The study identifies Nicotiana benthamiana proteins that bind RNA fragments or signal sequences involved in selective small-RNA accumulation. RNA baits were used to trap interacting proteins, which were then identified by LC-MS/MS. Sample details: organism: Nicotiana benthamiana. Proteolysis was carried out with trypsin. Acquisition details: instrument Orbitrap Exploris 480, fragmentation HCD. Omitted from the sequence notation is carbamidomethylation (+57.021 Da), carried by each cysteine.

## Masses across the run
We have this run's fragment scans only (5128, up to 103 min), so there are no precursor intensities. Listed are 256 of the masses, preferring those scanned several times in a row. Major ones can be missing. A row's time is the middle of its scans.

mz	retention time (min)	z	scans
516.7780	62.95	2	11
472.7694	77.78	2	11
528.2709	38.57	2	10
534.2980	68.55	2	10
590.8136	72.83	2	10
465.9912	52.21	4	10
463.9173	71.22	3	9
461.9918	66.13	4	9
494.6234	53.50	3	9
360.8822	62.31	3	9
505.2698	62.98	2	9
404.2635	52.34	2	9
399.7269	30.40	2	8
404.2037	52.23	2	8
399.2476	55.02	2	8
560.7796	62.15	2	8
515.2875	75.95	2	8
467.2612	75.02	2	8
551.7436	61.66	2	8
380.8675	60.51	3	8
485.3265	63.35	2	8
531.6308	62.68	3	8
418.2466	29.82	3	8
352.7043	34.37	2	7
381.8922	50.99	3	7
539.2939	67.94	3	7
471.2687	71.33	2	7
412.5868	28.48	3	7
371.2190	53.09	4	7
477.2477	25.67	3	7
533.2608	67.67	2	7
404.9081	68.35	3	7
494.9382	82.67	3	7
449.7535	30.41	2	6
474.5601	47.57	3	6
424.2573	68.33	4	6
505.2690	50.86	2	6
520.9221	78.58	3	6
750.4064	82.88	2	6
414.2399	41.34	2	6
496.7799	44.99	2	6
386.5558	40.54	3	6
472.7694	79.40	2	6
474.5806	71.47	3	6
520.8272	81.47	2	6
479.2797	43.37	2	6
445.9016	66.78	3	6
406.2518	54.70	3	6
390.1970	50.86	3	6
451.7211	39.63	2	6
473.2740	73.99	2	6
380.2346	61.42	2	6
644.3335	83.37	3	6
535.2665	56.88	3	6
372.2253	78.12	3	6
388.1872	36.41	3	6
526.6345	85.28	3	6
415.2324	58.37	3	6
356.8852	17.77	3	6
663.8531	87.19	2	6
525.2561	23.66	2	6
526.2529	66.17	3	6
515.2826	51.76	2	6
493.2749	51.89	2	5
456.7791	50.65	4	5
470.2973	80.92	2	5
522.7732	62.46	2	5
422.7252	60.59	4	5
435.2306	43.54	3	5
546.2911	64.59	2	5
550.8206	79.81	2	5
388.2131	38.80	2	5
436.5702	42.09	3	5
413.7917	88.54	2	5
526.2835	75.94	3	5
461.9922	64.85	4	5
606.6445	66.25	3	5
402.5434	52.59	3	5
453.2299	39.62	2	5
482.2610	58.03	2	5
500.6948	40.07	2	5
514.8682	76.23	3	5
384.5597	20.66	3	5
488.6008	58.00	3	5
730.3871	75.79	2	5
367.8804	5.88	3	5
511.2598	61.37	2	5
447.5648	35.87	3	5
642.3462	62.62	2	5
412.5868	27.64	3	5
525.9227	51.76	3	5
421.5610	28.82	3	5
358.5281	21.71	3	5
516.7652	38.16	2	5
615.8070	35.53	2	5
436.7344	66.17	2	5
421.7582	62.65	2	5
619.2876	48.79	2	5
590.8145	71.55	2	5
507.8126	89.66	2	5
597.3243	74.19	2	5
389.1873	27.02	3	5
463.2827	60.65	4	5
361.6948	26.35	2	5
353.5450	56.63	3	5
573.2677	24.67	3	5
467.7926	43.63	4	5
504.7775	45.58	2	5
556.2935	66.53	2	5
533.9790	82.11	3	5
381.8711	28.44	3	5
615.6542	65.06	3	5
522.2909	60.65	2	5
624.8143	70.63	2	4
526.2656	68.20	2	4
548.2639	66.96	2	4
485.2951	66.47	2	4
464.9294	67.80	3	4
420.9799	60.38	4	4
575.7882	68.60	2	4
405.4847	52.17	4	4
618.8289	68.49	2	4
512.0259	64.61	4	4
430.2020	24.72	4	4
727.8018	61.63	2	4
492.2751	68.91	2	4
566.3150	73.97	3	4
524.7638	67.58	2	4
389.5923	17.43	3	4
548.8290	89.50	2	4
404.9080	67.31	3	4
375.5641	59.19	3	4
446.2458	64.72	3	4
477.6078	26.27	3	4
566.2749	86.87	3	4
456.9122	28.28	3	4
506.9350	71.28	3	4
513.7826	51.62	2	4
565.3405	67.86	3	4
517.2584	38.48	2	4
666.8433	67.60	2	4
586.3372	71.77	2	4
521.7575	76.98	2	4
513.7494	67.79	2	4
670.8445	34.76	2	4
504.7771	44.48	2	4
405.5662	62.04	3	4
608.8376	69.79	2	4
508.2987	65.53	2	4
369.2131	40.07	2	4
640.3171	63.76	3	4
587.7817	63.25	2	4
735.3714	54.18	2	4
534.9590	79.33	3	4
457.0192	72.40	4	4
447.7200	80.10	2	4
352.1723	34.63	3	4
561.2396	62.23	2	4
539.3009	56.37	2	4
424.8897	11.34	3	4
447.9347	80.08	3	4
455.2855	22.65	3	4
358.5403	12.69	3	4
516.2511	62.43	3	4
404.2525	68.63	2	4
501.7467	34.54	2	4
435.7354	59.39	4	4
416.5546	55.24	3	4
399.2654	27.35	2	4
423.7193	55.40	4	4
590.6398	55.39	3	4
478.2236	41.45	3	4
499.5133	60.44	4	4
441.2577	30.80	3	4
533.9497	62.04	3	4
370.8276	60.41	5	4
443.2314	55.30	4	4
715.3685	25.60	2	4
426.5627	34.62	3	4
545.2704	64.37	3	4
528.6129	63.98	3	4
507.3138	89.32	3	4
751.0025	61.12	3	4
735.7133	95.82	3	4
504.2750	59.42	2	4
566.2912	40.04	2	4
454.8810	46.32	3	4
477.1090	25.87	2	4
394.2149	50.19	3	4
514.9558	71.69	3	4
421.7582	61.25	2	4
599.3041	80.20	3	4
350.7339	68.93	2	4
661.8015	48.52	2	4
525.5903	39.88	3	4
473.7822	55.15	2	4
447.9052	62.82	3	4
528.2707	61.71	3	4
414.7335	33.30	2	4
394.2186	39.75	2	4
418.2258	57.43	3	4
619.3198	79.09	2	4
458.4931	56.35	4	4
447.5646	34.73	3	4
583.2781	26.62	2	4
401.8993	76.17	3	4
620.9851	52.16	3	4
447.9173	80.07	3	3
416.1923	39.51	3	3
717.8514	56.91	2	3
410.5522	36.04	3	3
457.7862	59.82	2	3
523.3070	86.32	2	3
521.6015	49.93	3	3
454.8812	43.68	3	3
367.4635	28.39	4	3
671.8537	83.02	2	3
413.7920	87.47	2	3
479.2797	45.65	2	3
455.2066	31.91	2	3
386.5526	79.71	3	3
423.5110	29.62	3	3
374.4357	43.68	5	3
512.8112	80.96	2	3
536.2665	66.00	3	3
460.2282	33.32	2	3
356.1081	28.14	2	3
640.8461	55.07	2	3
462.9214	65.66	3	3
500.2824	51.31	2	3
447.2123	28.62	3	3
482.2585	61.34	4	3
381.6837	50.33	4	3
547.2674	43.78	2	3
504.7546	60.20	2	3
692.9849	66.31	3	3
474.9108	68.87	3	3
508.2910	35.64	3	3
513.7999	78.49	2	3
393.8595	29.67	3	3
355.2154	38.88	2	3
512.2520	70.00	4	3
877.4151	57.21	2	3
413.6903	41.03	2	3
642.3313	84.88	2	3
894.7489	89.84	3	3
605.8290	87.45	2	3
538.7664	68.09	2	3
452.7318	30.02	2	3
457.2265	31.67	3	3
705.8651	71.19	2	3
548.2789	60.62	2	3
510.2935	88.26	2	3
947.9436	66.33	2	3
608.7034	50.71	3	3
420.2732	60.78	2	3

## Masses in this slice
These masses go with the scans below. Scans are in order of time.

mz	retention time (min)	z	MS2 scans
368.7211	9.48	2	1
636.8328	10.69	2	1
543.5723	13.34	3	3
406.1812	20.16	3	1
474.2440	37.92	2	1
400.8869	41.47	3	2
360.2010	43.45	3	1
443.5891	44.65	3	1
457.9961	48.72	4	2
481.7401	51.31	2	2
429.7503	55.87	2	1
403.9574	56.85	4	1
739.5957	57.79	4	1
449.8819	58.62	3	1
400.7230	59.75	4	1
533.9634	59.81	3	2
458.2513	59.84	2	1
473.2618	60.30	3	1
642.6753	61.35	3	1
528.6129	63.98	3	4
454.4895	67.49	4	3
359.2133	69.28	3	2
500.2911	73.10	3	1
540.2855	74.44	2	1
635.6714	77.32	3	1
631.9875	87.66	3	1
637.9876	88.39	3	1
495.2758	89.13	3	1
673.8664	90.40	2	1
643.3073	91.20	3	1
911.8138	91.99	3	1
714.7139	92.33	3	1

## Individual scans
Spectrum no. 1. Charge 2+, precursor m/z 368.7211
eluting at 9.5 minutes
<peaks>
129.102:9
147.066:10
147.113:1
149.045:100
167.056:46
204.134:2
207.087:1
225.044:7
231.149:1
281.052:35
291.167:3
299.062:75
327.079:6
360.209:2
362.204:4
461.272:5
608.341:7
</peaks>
Interpretation: KFVASGK - highly likely
Peak assignments: 129.10 = y1-H2O | 147.11 = y1 | 204.13 = y2 | 291.17 = y3 | 360.21 = p-NH3++ | 362.20 = y4 | 461.27 = y5 | 608.34 = y6

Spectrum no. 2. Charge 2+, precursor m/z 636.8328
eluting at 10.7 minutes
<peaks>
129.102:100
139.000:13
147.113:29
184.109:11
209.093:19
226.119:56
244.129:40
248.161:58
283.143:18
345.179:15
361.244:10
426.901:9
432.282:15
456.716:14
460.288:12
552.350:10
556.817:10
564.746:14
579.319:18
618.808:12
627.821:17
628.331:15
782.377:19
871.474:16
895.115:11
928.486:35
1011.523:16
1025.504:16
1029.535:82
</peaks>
Interpretation: DKTGSSQHAITK - almost certain
Peak assignments: 129.10 = y1-H2O | 147.11 = y1 | 226.12 = b2-H2O | 244.13 = b2 | 248.16 = y2 | 345.18 = b3 | 361.24 = y3 | 432.28 = y4 | 456.72 = b9++ | 579.32 = y11++ | 627.82 = p-H2O++ | 871.47 = y8 | 928.49 = y9 | 1011.52 = y10-H2O | 1025.50 = b10 | 1029.54 = y10

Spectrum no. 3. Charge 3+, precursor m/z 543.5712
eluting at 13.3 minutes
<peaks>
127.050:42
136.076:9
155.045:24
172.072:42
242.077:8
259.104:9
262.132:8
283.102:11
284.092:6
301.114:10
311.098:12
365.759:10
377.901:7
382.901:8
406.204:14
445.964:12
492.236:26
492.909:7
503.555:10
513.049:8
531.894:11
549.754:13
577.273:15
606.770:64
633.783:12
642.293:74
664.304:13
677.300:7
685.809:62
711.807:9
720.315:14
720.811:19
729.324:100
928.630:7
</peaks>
Interpretation: GNSSANDRYSGNSSGR - almost certain
Peak assignments: 136.08 = immonium Y | 155.05 = b2-NH3 | 172.07 = b2 | 242.08 = b3-NH3 | 259.10 = b3 | 301.11 = int(AND) | 406.20 = y4 | 492.24 = y9++ | 549.75 = y10++ | 577.27 = y6 | 606.77 = y11++ | 633.78 = y12-NH3++ | 642.29 = y12++ | 664.30 = y7 | 677.30 = y13-NH3++ | 685.81 = y13++ | 720.32 = y14-H2O++ | 720.81 = y14-NH3++ | 729.32 = y14++

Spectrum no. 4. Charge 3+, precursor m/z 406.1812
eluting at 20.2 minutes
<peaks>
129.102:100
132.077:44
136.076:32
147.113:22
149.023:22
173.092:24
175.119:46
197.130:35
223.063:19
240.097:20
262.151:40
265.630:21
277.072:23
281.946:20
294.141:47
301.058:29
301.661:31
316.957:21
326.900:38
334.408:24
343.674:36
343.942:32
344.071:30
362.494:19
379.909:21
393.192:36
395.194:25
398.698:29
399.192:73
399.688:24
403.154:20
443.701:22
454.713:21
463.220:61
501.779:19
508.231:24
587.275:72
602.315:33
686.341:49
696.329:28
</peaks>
Interpretation: NCQQVGHMSR - almost certain
Peak assignments: 175.12 = y1 | 262.15 = y2 | 265.63 = y4++ | 294.14 = y5++ | 343.67 = y6++ | 393.19 = y3 | 398.70 = y7-H2O++ | 399.19 = y7-NH3++ | 463.22 = y8-NH3++ | 587.28 = y5 | 686.34 = y6

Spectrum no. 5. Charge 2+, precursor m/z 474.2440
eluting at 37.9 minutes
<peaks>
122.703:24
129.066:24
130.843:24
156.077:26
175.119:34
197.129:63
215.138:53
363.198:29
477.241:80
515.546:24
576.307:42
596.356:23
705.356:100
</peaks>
Interpretation: EIEVNTSR - almost certain
Peak assignments: 175.12 = y1 | 215.14 = a2 | 363.20 = y3 | 477.24 = y4 | 576.31 = y5 | 705.36 = y6

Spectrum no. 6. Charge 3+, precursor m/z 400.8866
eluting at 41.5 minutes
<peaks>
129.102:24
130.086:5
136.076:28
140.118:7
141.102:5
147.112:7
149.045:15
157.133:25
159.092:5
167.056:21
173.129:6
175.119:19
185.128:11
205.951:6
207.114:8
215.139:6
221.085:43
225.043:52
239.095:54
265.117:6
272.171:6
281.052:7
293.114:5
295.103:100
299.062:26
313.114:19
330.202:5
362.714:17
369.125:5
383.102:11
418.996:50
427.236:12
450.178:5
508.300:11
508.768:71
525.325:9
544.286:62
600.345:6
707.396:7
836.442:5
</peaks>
Interpretation: LAYEAQPRPR - almost certain
Peak assignments: 136.08 = immonium Y | 157.13 = a2 | 175.12 = y1 | 185.13 = b2 | 272.17 = y2 | 362.71 = y6++ | 427.24 = y7++ | 508.30 = y4-NH3 | 508.77 = y8++ | 525.33 = y4 | 544.29 = y9++ | 707.40 = y6-NH3 | 836.44 = y7-NH3

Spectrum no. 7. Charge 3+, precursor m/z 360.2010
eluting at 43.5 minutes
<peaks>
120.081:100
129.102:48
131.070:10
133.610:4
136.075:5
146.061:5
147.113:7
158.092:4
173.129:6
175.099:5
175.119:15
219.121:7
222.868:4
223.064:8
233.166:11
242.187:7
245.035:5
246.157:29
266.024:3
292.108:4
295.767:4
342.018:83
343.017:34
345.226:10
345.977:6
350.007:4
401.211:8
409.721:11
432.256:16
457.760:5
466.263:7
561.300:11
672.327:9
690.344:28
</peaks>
Interpretation: FLKEESVAR - almost certain
Peak assignments: 120.08 = immonium F | 158.09 = y1-NH3 | 175.12 = y1 | 233.17 = a2 | 242.19 = int(LK) | 246.16 = y2 | 345.23 = y3 | 401.21 = y7-NH3++ | 409.72 = y7++ | 432.26 = y4 | 466.26 = y8++ | 561.30 = y5 | 672.33 = y6-H2O | 690.34 = y6

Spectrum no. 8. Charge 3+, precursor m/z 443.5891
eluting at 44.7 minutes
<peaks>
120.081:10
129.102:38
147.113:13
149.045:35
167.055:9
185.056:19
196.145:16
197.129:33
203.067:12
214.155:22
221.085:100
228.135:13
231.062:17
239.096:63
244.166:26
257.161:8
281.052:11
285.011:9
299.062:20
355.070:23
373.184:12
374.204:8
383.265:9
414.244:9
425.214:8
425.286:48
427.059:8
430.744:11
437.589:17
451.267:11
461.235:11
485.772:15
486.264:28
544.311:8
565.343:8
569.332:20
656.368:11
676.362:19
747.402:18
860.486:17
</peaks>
Interpretation: QIVQLASKGEQK - almost certain
Peak assignments: 129.10 = y1-H2O | 147.11 = y1 | 214.16 = a2 | 257.16 = y2-H2O | 374.20 = y7++ | 430.74 = y8++ | 437.59 = p-H2O+++ | 451.27 = b4-H2O | 461.24 = y4 | 485.77 = y9-H2O++ | 486.26 = y9-NH3++ | 544.31 = y10++ | 676.36 = y6 | 747.40 = y7 | 860.49 = y8

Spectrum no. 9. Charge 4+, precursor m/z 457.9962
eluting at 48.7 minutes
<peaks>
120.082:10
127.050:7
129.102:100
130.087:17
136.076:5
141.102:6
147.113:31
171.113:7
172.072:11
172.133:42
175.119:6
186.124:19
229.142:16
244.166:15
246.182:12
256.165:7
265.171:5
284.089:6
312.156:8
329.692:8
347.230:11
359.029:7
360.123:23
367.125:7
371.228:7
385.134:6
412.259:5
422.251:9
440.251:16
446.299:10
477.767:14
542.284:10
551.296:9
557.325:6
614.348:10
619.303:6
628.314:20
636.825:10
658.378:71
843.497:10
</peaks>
Interpretation: KIESVGNEEGKPDVTVK - almost certain
Peak assignments: 129.10 = y1-H2O | 130.09 = y1-NH3 | 147.11 = y1 | 172.07 = int(GN) | 186.12 = int(GK) | 246.18 = y2 | 312.16 = int(PDV) | 329.69 = y6++ | 347.23 = y3 | 371.23 = b3 | 422.25 = y8++ | 440.25 = b4-H2O | 446.30 = y4 | 477.77 = y9-H2O++ | 542.28 = y10-H2O++ | 551.30 = y10++ | 557.33 = b5 | 614.35 = b6 | 628.31 = y12-NH3++ | 636.83 = y12++ | 658.38 = y6 | 843.50 = y8

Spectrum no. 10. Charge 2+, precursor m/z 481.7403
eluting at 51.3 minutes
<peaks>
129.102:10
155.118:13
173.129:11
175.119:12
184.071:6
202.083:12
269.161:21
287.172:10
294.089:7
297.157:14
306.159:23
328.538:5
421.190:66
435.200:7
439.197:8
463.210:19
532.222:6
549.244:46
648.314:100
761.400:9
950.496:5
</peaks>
Interpretation: GGSIVNEMR - almost certain
Peak assignments: 175.12 = y1 | 184.07 = b3-H2O | 202.08 = b3 | 297.16 = b4-H2O | 306.16 = y2 | 435.20 = y3 | 532.22 = y4-NH3 | 549.24 = y4 | 648.31 = y5 | 761.40 = y6

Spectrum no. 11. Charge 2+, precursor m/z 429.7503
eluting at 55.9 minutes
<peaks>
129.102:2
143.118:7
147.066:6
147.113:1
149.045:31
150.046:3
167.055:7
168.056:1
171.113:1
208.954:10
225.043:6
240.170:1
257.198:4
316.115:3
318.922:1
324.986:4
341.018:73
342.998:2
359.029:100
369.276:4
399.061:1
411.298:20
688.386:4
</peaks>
Interpretation: unassigned

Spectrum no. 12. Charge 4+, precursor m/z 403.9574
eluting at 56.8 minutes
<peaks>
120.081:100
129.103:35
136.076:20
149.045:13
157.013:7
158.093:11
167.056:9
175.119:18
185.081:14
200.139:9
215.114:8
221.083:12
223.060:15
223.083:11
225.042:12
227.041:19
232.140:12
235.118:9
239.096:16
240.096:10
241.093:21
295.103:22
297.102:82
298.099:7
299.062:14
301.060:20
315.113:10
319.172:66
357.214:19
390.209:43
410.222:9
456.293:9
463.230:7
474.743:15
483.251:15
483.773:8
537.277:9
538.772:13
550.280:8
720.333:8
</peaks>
Interpretation: KIDPHVEEQFASGR - almost certain
Peak assignments: 120.08 = immonium F | 158.09 = y1-NH3 | 175.12 = y1 | 215.11 = y2-NH3 | 232.14 = y2 | 235.12 = int(PH) | 319.17 = y3 | 357.21 = b3 | 390.21 = y4 | 410.22 = b7++ | 463.23 = int(IDPH) | 474.74 = b8++ | 537.28 = y5 | 538.77 = b9++ | 720.33 = int(PHVEEQ)

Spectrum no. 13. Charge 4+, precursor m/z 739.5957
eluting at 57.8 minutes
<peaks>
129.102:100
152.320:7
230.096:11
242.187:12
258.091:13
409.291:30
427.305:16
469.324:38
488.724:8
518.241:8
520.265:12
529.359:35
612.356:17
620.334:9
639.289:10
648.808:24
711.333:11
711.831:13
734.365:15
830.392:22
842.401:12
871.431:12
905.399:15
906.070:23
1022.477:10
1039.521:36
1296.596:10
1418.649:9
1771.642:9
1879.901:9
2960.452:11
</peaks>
Interpretation: LKEECYAQLHSASAAPCPAHNGIESSK - highly likely
Peak assignments: 129.10 = y1-H2O | 242.19 = b2 | 520.27 = y10++ | 620.33 = y6 | 648.81 = y12++ | 711.33 = y14-NH3++ | 711.83 = y14-NH3++ isotope | 734.37 = y7 | 830.39 = b15++ | 842.40 = y17++ | 871.43 = y8 | 905.40 = y25+++ | 1022.48 = b8 | 1039.52 = y10 | 1296.60 = y12

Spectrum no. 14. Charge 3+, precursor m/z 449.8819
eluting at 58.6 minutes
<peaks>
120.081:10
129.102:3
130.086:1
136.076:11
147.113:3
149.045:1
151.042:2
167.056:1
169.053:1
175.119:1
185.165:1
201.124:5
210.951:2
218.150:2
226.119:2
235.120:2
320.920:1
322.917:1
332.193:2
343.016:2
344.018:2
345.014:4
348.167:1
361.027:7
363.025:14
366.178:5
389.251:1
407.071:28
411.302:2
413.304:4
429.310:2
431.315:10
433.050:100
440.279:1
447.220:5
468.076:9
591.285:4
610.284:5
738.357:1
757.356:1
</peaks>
Interpretation: DIHPQFYDNAK - almost certain
Peak assignments: 120.08 = immonium F | 129.10 = y1-H2O | 130.09 = y1-NH3 | 136.08 = immonium Y | 147.11 = y1 | 201.12 = a2 | 218.15 = y2 | 332.19 = y3 | 348.17 = b3-H2O | 366.18 = b3 | 447.22 = y4 | 591.29 = b5 | 610.28 = y5 | 738.36 = b6 | 757.36 = y6

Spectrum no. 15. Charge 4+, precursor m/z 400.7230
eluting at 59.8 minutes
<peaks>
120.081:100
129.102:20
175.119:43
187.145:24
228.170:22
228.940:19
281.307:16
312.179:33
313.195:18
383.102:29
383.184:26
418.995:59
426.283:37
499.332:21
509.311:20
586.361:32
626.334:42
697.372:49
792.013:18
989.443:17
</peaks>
Interpretation: GRVITTQFASNIHR - highly likely
Peak assignments: 120.08 = immonium F | 175.12 = y1 | 312.18 = y2 | 313.20 = b3 | 426.28 = b4 | 509.31 = b5-H2O | 626.33 = y5 | 697.37 = y6

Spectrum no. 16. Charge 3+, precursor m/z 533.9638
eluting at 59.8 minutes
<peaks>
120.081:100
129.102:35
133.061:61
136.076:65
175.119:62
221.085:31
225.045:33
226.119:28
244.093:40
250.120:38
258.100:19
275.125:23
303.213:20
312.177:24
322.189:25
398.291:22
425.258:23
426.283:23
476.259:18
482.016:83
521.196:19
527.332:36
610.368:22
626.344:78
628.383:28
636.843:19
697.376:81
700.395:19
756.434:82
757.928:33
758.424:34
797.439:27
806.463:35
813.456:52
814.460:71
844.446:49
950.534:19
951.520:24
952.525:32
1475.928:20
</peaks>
The same neutral mass as scan 15, at another charge and at about the same time. Shared peaks include that scan's b4, y1, y2, y5 and y6.
Interpretation: GRVITTQFASNIHR - almost certain
Peak assignments: 120.08 = immonium F | 175.12 = y1 | 312.18 = y2 | 398.29 = a4 | 425.26 = y3 | 426.28 = b4 | 527.33 = b5 | 610.37 = b6-H2O | 626.34 = y5 | 628.38 = b6 | 697.38 = y6 | 756.43 = b7 | 844.45 = y7

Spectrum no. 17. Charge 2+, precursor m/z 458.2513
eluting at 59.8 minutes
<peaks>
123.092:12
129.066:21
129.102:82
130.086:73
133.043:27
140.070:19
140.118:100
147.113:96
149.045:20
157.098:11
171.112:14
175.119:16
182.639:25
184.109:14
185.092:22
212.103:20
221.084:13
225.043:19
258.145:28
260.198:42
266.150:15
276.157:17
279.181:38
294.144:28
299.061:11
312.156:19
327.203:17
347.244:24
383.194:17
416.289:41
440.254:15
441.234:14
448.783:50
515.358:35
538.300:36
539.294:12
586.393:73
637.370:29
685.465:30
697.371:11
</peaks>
Interpretation: unidentified

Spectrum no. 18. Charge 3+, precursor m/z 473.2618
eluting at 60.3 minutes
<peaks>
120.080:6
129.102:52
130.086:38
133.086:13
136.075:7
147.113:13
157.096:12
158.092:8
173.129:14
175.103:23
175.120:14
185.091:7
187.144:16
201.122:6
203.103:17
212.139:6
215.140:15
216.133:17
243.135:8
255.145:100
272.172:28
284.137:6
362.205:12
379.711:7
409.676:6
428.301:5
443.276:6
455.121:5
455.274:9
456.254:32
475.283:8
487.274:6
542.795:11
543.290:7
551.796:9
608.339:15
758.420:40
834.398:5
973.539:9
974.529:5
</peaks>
Interpretation: TTLESKPWISQK - almost certain
Peak assignments: 129.10 = y1-H2O | 130.09 = y1-NH3 | 147.11 = y1 | 185.09 = b2-H2O | 203.10 = b2 | 362.21 = y3 | 379.71 = y6++ | 475.28 = y4 | 487.27 = y8++ | 542.80 = y9-H2O++ | 543.29 = y9-NH3++ | 551.80 = y9++ | 608.34 = y10++ | 758.42 = y6 | 973.54 = y8

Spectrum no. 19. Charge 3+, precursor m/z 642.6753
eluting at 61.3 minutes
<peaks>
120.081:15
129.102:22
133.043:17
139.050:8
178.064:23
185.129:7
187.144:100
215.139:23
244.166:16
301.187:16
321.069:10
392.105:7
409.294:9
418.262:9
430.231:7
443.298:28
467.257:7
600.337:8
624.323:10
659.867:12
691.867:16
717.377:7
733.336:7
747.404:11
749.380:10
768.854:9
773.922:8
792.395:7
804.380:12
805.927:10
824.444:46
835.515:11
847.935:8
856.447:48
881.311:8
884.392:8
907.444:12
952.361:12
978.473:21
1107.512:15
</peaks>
Interpretation: TLTIDM[+15.9949]RDEPGARPIPK - highly likely
Peak assignments: 129.10 = y1-H2O | 187.14 = a2 | 215.14 = b2 | 244.17 = y2 | 418.26 = y8++ | 659.87 = y12-CH4SO++ | 691.87 = y12++ | 717.38 = y13-CH4SO++ | 749.38 = y13++ | 773.92 = y14-CH4SO++ | 805.93 = y14++ | 824.44 = y15-CH4SO++ | 835.52 = y8 | 847.94 = y15-NH3++ | 856.45 = y15++

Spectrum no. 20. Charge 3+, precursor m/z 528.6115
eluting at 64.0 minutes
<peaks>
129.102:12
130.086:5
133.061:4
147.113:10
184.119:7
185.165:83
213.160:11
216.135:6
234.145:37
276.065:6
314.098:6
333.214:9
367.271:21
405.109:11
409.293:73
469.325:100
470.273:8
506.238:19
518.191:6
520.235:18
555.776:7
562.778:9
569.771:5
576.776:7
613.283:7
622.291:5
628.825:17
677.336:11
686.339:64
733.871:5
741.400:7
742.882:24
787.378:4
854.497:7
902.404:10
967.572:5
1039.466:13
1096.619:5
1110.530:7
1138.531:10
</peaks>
Interpretation: VLKLGYNFQCDVK - more likely than not
Peak assignments: 129.10 = y1-H2O | 130.09 = y1-NH3 | 147.11 = y1 | 185.17 = a2 | 213.16 = b2 | 613.28 = y10-H2O++ | 622.29 = y10++ | 677.34 = y11-H2O++ | 686.34 = y11++ | 733.87 = y12-H2O++ | 742.88 = y12++

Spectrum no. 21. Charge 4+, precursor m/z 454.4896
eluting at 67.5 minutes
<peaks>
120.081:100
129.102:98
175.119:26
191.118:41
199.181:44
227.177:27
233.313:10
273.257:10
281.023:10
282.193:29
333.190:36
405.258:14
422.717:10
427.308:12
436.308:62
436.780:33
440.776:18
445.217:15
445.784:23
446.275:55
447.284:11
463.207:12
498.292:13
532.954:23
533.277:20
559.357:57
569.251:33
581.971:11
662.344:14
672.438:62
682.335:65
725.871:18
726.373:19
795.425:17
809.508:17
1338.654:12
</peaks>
Interpretation: AFKEQESDAHLLIASR - almost certain
Peak assignments: 120.08 = immonium F | 175.12 = y1 | 191.12 = a2 | 199.18 = int(LL-CO) | 227.18 = int(LL) | 333.19 = y3 | 405.26 = y7++ | 440.78 = y8++ | 446.28 = y4 | 498.29 = y9++ | 532.95 = y14+++ | 533.28 = int(FKEQ) | 559.36 = y5 | 581.97 = y15+++ | 672.44 = y6 | 725.87 = y13-H2O++ | 726.37 = y13-NH3++ | 809.51 = y7

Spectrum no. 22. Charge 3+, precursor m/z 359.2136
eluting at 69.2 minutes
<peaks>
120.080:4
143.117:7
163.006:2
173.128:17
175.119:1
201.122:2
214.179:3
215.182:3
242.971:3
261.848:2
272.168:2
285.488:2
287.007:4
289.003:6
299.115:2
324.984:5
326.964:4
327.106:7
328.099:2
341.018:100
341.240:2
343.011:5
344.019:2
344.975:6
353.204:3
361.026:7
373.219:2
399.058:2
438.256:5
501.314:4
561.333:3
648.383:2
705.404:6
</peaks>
Interpretation: SIGLGFKTPR - almost certain
Peak assignments: 120.08 = immonium F | 173.13 = a2 | 175.12 = y1 | 201.12 = b2 | 272.17 = y2 | 353.20 = y6++ | 373.22 = y3 | 438.26 = y8++ | 501.31 = y4 | 648.38 = y5 | 705.40 = y6

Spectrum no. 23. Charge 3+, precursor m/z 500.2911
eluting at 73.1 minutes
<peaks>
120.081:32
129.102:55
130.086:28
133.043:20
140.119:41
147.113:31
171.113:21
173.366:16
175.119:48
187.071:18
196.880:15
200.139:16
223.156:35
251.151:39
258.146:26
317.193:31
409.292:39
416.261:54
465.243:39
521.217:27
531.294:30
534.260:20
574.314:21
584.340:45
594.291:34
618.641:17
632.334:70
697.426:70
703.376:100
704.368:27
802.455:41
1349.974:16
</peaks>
Interpretation: SGKTPILVATDVAAR - almost certain
Peak assignments: 171.11 = int(VA) | 175.12 = y1 | 317.19 = y3 | 416.26 = y4 | 531.29 = y5 | 584.34 = b6 | 632.33 = y6 | 697.43 = b7 | 703.38 = y7

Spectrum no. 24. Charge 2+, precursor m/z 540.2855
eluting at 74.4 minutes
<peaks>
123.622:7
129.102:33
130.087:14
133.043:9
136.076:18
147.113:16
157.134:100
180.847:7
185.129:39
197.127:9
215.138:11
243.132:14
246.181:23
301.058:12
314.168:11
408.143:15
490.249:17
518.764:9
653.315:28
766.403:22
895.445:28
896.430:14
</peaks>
Interpretation: ALELYEDVK - almost certain
Peak assignments: 129.10 = y1-H2O | 130.09 = y1-NH3 | 136.08 = immonium Y | 147.11 = y1 | 157.13 = a2 | 185.13 = b2 | 246.18 = y2 | 314.17 = b3 | 408.14 = int(YED) | 490.25 = y4 | 653.32 = y5 | 766.40 = y6 | 895.45 = y7

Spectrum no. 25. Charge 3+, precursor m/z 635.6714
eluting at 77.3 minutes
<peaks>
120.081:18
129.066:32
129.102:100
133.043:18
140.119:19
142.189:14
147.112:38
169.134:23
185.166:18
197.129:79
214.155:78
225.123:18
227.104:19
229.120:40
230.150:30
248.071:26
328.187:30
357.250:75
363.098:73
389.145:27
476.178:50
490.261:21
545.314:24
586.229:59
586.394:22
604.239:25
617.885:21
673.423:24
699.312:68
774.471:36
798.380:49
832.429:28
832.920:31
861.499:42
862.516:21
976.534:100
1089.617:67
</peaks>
Interpretation: QISCDLVIDSTSTKPIK - almost certain
Peak assignments: 129.10 = y1-H2O | 133.04 = immonium C(cam) | 147.11 = y1 | 214.16 = a2 | 225.12 = b2-NH3 | 229.12 = int(DL) | 230.15 = int(TK) | 248.07 = int(SC) | 328.19 = int(DLV) | 357.25 = y3 | 363.10 = int(SCD) | 476.18 = int(ISCD) | 545.31 = y10++ | 586.23 = b5-H2O | 586.39 = y5 | 604.24 = b5 | 673.42 = y6 | 699.31 = b6-H2O | 774.47 = y7 | 798.38 = b7-H2O | 832.43 = y15++ | 861.50 = y8 | 976.53 = y9 | 1089.62 = y10

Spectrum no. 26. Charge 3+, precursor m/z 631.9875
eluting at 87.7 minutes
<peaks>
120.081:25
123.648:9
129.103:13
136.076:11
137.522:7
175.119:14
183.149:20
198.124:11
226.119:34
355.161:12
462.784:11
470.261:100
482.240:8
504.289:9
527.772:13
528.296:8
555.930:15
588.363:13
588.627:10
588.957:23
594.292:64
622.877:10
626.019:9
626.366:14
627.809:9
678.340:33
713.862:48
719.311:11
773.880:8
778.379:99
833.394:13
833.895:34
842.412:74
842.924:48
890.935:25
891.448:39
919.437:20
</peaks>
Interpretation: LPQEATAEDLRQYFGR - almost certain
Peak assignments: 120.08 = immonium F | 136.08 = immonium Y | 175.12 = y1 | 183.15 = a2 | 198.12 = int(PQ-CO) | 226.12 = int(PQ) | 355.16 = int(PQE) | 470.26 = y7++ | 527.77 = y8++ | 594.29 = y15+++ | 627.81 = y10++ | 678.34 = y11++ | 713.86 = y12++ | 778.38 = y13++ | 833.39 = y14-H2O++ | 833.90 = y14-NH3++ | 842.41 = y14++ | 890.94 = y15++

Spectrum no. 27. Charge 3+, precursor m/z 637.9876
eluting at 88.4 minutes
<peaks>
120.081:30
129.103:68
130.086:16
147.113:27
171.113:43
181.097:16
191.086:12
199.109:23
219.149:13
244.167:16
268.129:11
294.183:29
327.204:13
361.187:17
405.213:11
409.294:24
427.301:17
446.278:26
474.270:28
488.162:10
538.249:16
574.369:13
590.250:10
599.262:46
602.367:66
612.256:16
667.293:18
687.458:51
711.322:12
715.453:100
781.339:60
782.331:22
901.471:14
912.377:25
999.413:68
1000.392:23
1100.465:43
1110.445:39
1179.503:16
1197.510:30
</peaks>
Interpretation: KIFVGGIPTSMNEDEFK - almost certain
Peak assignments: 120.08 = immonium F | 129.10 = y1-H2O | 130.09 = y1-NH3 | 147.11 = y1 | 171.11 = int(GI) | 181.10 = int(PT-H2O) | 199.11 = int(PT) | 294.18 = y2 | 327.20 = int(VGGI) | 361.19 = int(FVGG) | 405.21 = y3-H2O | 488.16 = int(NEDE) | 538.25 = y4 | 574.37 = a6 | 590.25 = y10-H2O++ | 599.26 = y10++ | 602.37 = b6 | 667.29 = y5 | 687.46 = a7 | 715.45 = b7 | 781.34 = y6 | 912.38 = y7 | 999.41 = y8 | 1100.47 = y9 | 1179.50 = y10-H2O | 1197.51 = y10

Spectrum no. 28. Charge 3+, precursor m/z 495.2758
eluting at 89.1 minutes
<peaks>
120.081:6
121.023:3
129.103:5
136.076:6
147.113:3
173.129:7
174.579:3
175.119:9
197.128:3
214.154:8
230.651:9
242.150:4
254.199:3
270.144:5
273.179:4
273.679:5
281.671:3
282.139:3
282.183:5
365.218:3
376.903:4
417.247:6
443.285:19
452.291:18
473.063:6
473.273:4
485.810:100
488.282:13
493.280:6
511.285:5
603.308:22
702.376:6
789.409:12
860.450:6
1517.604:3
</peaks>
Interpretation: QIPATLASVDALER - almost certain
Peak assignments: 175.12 = y1 | 214.15 = a2 | 242.15 = b2 | 270.14 = int(PAT) | 282.18 = int(IPA) | 417.25 = y3 | 488.28 = y4 | 493.28 = b5-H2O | 511.29 = b5 | 603.31 = y5 | 702.38 = y6 | 789.41 = y7 | 860.45 = y8

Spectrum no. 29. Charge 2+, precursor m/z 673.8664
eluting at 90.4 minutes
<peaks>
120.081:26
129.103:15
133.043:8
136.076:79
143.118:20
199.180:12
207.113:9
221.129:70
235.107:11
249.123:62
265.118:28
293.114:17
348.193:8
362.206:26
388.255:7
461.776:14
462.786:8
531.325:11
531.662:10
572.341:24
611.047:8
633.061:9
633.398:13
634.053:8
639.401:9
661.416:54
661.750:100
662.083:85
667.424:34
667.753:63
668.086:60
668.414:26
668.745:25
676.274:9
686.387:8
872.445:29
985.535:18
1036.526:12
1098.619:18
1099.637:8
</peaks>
Interpretation: TFLIDANPLQSK - almost certain
Peak assignments: 120.08 = immonium F | 129.10 = y1-H2O | 221.13 = a2 | 249.12 = b2 | 362.21 = b3 | 572.34 = y5 | 686.39 = y6 | 872.45 = b8 | 985.54 = b9 | 1098.62 = y10

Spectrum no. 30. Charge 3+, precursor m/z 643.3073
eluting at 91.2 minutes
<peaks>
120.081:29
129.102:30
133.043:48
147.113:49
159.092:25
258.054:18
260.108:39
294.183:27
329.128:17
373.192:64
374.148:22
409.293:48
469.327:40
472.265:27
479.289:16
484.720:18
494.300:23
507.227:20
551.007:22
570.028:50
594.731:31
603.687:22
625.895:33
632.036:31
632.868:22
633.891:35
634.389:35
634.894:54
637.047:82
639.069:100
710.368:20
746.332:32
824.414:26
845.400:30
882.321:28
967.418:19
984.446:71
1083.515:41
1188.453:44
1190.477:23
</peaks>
Interpretation: VCLVCNVVCNSETVFK - almost certain
Peak assignments: 120.08 = immonium F | 129.10 = y1-H2O | 133.04 = immonium C(cam) | 147.11 = y1 | 260.11 = b2 | 294.18 = y2 | 373.19 = b3 | 374.15 = int(VCN) | 472.27 = b4 | 494.30 = y4 | 710.37 = y6 | 746.33 = b6 | 824.41 = y7 | 845.40 = b7 | 967.42 = y8-NH3 | 984.45 = y8 | 1083.52 = y9

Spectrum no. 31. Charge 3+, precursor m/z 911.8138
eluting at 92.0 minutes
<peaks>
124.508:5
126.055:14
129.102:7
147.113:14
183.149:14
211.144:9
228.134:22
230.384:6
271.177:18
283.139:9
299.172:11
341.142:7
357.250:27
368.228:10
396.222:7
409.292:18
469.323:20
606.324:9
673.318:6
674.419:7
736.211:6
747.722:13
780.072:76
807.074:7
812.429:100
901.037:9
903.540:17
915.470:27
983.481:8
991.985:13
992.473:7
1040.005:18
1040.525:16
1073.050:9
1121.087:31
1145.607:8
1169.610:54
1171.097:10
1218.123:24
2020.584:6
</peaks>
Interpretation: IGGAPPPSGGLPGTLNSDEARDFGLPLK - highly likely
Peak assignments: 129.10 = y1-H2O | 147.11 = y1 | 228.13 = b3 | 271.18 = a4 | 283.14 = int(GGAP) | 299.17 = b4 | 357.25 = y3 | 368.23 = a5 | 396.22 = b5 | 674.42 = y6 | 915.47 = y17++ | 1121.09 = y22++ | 1169.61 = y23++ | 1218.12 = y24++

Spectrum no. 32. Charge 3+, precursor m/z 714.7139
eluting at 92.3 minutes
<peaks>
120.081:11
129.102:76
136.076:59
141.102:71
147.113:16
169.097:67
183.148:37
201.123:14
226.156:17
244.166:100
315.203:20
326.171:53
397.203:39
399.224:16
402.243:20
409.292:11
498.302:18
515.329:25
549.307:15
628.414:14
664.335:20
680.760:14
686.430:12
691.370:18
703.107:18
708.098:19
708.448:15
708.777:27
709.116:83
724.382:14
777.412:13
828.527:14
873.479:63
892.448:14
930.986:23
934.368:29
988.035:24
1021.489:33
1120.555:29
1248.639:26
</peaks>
Interpretation: APIDPSTLVKVEDIDAYAPK - almost certain
Peak assignments: 129.10 = y1-H2O | 136.08 = immonium Y | 141.10 = a2 | 147.11 = y1 | 169.10 = b2 | 226.16 = y2-H2O | 244.17 = y2 | 315.20 = y3 | 326.17 = int(PID) | 397.20 = b4 | 399.22 = int(PSTL) | 549.31 = y5 | 664.34 = y6 | 777.41 = y7 | 873.48 = y16++ | 892.45 = y8 | 930.99 = y17++ | 1021.49 = y9 | 1120.56 = y10 | 1248.64 = y11

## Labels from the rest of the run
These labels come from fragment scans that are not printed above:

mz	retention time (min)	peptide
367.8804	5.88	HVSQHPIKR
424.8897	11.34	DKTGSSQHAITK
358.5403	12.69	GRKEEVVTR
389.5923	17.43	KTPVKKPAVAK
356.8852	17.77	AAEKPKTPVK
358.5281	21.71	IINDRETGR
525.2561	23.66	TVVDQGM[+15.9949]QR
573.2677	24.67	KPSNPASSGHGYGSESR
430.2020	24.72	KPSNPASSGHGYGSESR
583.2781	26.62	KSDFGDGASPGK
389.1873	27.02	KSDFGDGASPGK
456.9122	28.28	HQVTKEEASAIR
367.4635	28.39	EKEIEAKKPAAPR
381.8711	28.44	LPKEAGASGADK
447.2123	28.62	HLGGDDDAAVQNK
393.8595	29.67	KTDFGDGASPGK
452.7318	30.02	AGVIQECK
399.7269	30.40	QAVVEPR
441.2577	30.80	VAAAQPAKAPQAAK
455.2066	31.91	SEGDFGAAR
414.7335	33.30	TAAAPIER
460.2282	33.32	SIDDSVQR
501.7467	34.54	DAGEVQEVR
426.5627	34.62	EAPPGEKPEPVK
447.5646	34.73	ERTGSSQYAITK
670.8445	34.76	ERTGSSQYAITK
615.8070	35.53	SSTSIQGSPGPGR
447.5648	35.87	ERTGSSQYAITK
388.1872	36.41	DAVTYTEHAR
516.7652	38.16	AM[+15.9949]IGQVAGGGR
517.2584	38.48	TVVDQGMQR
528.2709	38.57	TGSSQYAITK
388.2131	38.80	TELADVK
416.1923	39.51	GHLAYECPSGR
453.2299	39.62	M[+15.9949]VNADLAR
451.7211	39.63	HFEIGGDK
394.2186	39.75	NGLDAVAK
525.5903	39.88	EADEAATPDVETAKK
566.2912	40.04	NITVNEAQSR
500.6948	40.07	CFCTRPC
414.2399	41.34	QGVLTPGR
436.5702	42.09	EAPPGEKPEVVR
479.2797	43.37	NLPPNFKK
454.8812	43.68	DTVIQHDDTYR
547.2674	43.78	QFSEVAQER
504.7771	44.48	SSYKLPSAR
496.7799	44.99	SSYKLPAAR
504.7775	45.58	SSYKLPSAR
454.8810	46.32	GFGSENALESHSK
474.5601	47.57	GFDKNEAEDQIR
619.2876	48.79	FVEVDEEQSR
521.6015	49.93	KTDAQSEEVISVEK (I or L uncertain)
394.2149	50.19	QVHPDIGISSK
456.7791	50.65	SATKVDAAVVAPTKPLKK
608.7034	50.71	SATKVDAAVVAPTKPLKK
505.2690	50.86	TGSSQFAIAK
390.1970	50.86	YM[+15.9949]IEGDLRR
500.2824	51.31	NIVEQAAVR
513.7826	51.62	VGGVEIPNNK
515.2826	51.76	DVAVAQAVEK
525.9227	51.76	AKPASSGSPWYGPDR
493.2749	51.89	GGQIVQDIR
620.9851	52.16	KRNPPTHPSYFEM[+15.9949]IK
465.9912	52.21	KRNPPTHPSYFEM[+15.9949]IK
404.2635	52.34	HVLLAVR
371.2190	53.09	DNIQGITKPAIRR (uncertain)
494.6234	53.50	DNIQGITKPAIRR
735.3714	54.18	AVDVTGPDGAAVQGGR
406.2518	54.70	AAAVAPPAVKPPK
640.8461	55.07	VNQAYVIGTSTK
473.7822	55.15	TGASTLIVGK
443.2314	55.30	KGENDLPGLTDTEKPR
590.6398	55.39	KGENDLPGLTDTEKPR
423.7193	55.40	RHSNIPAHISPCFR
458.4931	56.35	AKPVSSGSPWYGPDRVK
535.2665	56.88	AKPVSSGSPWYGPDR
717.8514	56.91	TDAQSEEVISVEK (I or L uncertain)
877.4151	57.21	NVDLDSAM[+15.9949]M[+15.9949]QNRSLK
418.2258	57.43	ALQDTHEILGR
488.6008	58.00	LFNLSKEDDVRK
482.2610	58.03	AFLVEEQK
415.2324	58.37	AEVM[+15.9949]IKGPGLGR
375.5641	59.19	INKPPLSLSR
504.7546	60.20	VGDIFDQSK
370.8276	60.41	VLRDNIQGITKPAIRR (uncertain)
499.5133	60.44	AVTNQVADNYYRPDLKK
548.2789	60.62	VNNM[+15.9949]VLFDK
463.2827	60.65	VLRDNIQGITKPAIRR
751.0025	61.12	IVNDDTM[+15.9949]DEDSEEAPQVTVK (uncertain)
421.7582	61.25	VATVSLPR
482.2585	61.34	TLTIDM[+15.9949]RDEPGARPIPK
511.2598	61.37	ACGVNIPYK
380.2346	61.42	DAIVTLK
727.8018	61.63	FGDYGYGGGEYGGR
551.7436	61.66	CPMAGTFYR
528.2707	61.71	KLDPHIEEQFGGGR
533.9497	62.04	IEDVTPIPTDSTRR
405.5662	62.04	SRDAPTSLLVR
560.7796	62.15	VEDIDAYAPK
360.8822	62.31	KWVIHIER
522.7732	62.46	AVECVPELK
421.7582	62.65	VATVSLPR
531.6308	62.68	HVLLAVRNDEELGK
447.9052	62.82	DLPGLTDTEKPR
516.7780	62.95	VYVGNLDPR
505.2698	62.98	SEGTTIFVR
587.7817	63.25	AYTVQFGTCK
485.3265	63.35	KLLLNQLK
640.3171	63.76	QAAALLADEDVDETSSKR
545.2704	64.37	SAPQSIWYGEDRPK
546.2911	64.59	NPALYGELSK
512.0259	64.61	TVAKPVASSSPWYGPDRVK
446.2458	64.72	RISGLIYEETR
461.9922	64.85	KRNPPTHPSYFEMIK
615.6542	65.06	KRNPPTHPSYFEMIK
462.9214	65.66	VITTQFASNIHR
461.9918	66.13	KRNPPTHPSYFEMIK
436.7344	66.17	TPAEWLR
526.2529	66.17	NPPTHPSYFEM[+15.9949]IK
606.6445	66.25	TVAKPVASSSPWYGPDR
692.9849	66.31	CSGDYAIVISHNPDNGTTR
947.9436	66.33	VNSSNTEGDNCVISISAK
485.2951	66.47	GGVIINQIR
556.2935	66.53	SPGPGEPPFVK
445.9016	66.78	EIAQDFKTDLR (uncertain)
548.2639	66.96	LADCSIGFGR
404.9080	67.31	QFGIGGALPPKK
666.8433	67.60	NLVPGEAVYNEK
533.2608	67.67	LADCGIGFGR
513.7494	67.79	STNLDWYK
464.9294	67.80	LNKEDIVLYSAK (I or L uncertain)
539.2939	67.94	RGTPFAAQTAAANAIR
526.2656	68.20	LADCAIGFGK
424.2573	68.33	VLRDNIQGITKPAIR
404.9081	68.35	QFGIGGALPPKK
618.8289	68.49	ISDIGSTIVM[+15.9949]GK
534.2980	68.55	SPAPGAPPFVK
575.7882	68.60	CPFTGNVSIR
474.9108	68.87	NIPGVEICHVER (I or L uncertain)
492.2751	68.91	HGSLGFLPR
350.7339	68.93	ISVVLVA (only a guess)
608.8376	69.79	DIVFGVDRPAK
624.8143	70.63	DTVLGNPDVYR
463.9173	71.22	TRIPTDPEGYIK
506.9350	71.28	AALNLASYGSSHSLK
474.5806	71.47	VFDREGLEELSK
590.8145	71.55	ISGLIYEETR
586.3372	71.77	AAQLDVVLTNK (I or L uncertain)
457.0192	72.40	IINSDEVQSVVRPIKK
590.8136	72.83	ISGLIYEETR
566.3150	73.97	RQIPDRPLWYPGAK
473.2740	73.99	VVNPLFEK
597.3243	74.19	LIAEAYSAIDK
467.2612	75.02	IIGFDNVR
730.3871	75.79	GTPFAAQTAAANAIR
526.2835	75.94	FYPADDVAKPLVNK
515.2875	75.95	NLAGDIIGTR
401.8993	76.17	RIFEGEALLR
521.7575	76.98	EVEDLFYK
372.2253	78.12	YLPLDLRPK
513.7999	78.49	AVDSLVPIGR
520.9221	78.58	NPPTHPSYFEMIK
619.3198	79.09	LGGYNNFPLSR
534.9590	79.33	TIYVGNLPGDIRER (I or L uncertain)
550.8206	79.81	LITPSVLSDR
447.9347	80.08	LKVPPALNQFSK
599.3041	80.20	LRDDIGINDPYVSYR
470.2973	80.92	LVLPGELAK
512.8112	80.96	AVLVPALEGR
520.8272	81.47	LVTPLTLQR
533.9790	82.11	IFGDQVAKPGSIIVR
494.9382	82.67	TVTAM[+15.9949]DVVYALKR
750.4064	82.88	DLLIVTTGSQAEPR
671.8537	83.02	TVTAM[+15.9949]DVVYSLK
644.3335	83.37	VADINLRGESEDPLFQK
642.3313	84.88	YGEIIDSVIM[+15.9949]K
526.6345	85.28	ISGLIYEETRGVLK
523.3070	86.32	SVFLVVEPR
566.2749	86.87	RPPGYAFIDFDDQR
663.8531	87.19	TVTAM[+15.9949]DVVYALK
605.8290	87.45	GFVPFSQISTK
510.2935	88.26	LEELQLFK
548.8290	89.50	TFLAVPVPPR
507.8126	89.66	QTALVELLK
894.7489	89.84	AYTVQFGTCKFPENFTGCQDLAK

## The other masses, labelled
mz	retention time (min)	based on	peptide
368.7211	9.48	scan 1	KFVASGK
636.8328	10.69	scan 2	DKTGSSQHAITK
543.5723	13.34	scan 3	GNSSANDRYSGNSSGR
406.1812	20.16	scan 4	NCQQVGHMSR
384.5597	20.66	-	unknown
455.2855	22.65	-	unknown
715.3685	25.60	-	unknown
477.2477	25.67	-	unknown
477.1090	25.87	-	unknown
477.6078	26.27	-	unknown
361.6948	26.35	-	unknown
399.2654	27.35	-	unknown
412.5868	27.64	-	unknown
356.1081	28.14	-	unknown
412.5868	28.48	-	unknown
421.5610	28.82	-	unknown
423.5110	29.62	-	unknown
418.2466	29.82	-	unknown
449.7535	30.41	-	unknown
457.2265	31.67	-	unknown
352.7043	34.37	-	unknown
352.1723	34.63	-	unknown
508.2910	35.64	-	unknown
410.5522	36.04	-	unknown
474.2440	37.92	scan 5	EIEVNTSR
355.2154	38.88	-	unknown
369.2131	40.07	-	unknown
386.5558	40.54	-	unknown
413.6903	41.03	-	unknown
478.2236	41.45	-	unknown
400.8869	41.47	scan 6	LAYEAQPRPR
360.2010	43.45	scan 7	FLKEESVAR
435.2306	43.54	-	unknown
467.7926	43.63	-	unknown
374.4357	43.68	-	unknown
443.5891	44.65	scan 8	QIVQLASKGEQK
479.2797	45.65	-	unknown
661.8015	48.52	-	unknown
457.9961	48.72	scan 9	KIESVGNEEGKPDVTVK
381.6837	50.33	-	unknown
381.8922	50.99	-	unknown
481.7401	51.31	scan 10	GGSIVNEMR
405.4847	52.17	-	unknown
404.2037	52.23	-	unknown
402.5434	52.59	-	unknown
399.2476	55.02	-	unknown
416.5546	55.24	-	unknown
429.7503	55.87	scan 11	unknown
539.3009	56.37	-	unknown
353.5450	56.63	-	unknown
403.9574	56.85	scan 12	KIDPHVEEQFASGR
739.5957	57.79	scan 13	LKEECYAQLHSASAAPCPAHNGIESSK
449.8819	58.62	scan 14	DIHPQFYDNAK
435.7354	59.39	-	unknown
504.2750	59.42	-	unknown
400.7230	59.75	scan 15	GRVITTQFASNIHR
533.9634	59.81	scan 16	GRVITTQFASNIHR
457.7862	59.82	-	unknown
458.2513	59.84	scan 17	unknown
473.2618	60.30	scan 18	TTLESKPWISQK
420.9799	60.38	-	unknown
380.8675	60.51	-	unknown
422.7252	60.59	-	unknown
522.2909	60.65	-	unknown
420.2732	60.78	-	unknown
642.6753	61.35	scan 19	TLTIDM[+15.9949]RDEPGARPIPK
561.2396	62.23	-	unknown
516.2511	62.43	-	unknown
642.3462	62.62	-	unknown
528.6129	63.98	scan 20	VLKLGYNFQCDVK (uncertain)
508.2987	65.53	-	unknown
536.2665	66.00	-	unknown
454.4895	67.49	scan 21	AFKEQESDAHLLIASR
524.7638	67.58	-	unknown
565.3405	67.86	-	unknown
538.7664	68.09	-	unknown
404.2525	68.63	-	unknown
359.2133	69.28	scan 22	SIGLGFKTPR
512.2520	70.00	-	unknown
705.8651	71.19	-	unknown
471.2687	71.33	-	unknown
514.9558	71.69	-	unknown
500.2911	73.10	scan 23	SGKTPILVATDVAAR
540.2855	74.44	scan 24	ALELYEDVK
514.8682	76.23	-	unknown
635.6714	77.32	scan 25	QISCDLVIDSTSTKPIK
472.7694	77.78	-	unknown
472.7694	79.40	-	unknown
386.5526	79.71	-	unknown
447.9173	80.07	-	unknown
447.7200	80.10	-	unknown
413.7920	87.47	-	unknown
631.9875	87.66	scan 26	LPQEATAEDLRQYFGR
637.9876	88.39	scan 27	KIFVGGIPTSMNEDEFK
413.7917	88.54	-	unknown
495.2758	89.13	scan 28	QIPATLASVDALER
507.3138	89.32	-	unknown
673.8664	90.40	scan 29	TFLIDANPLQSK
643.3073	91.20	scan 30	VCLVCNVVCNSETVFK
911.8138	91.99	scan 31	IGGAPPPSGGLPGTLNSDEARDFGLPLK
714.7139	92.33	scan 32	APIDPSTLVKVEDIDAYAPK
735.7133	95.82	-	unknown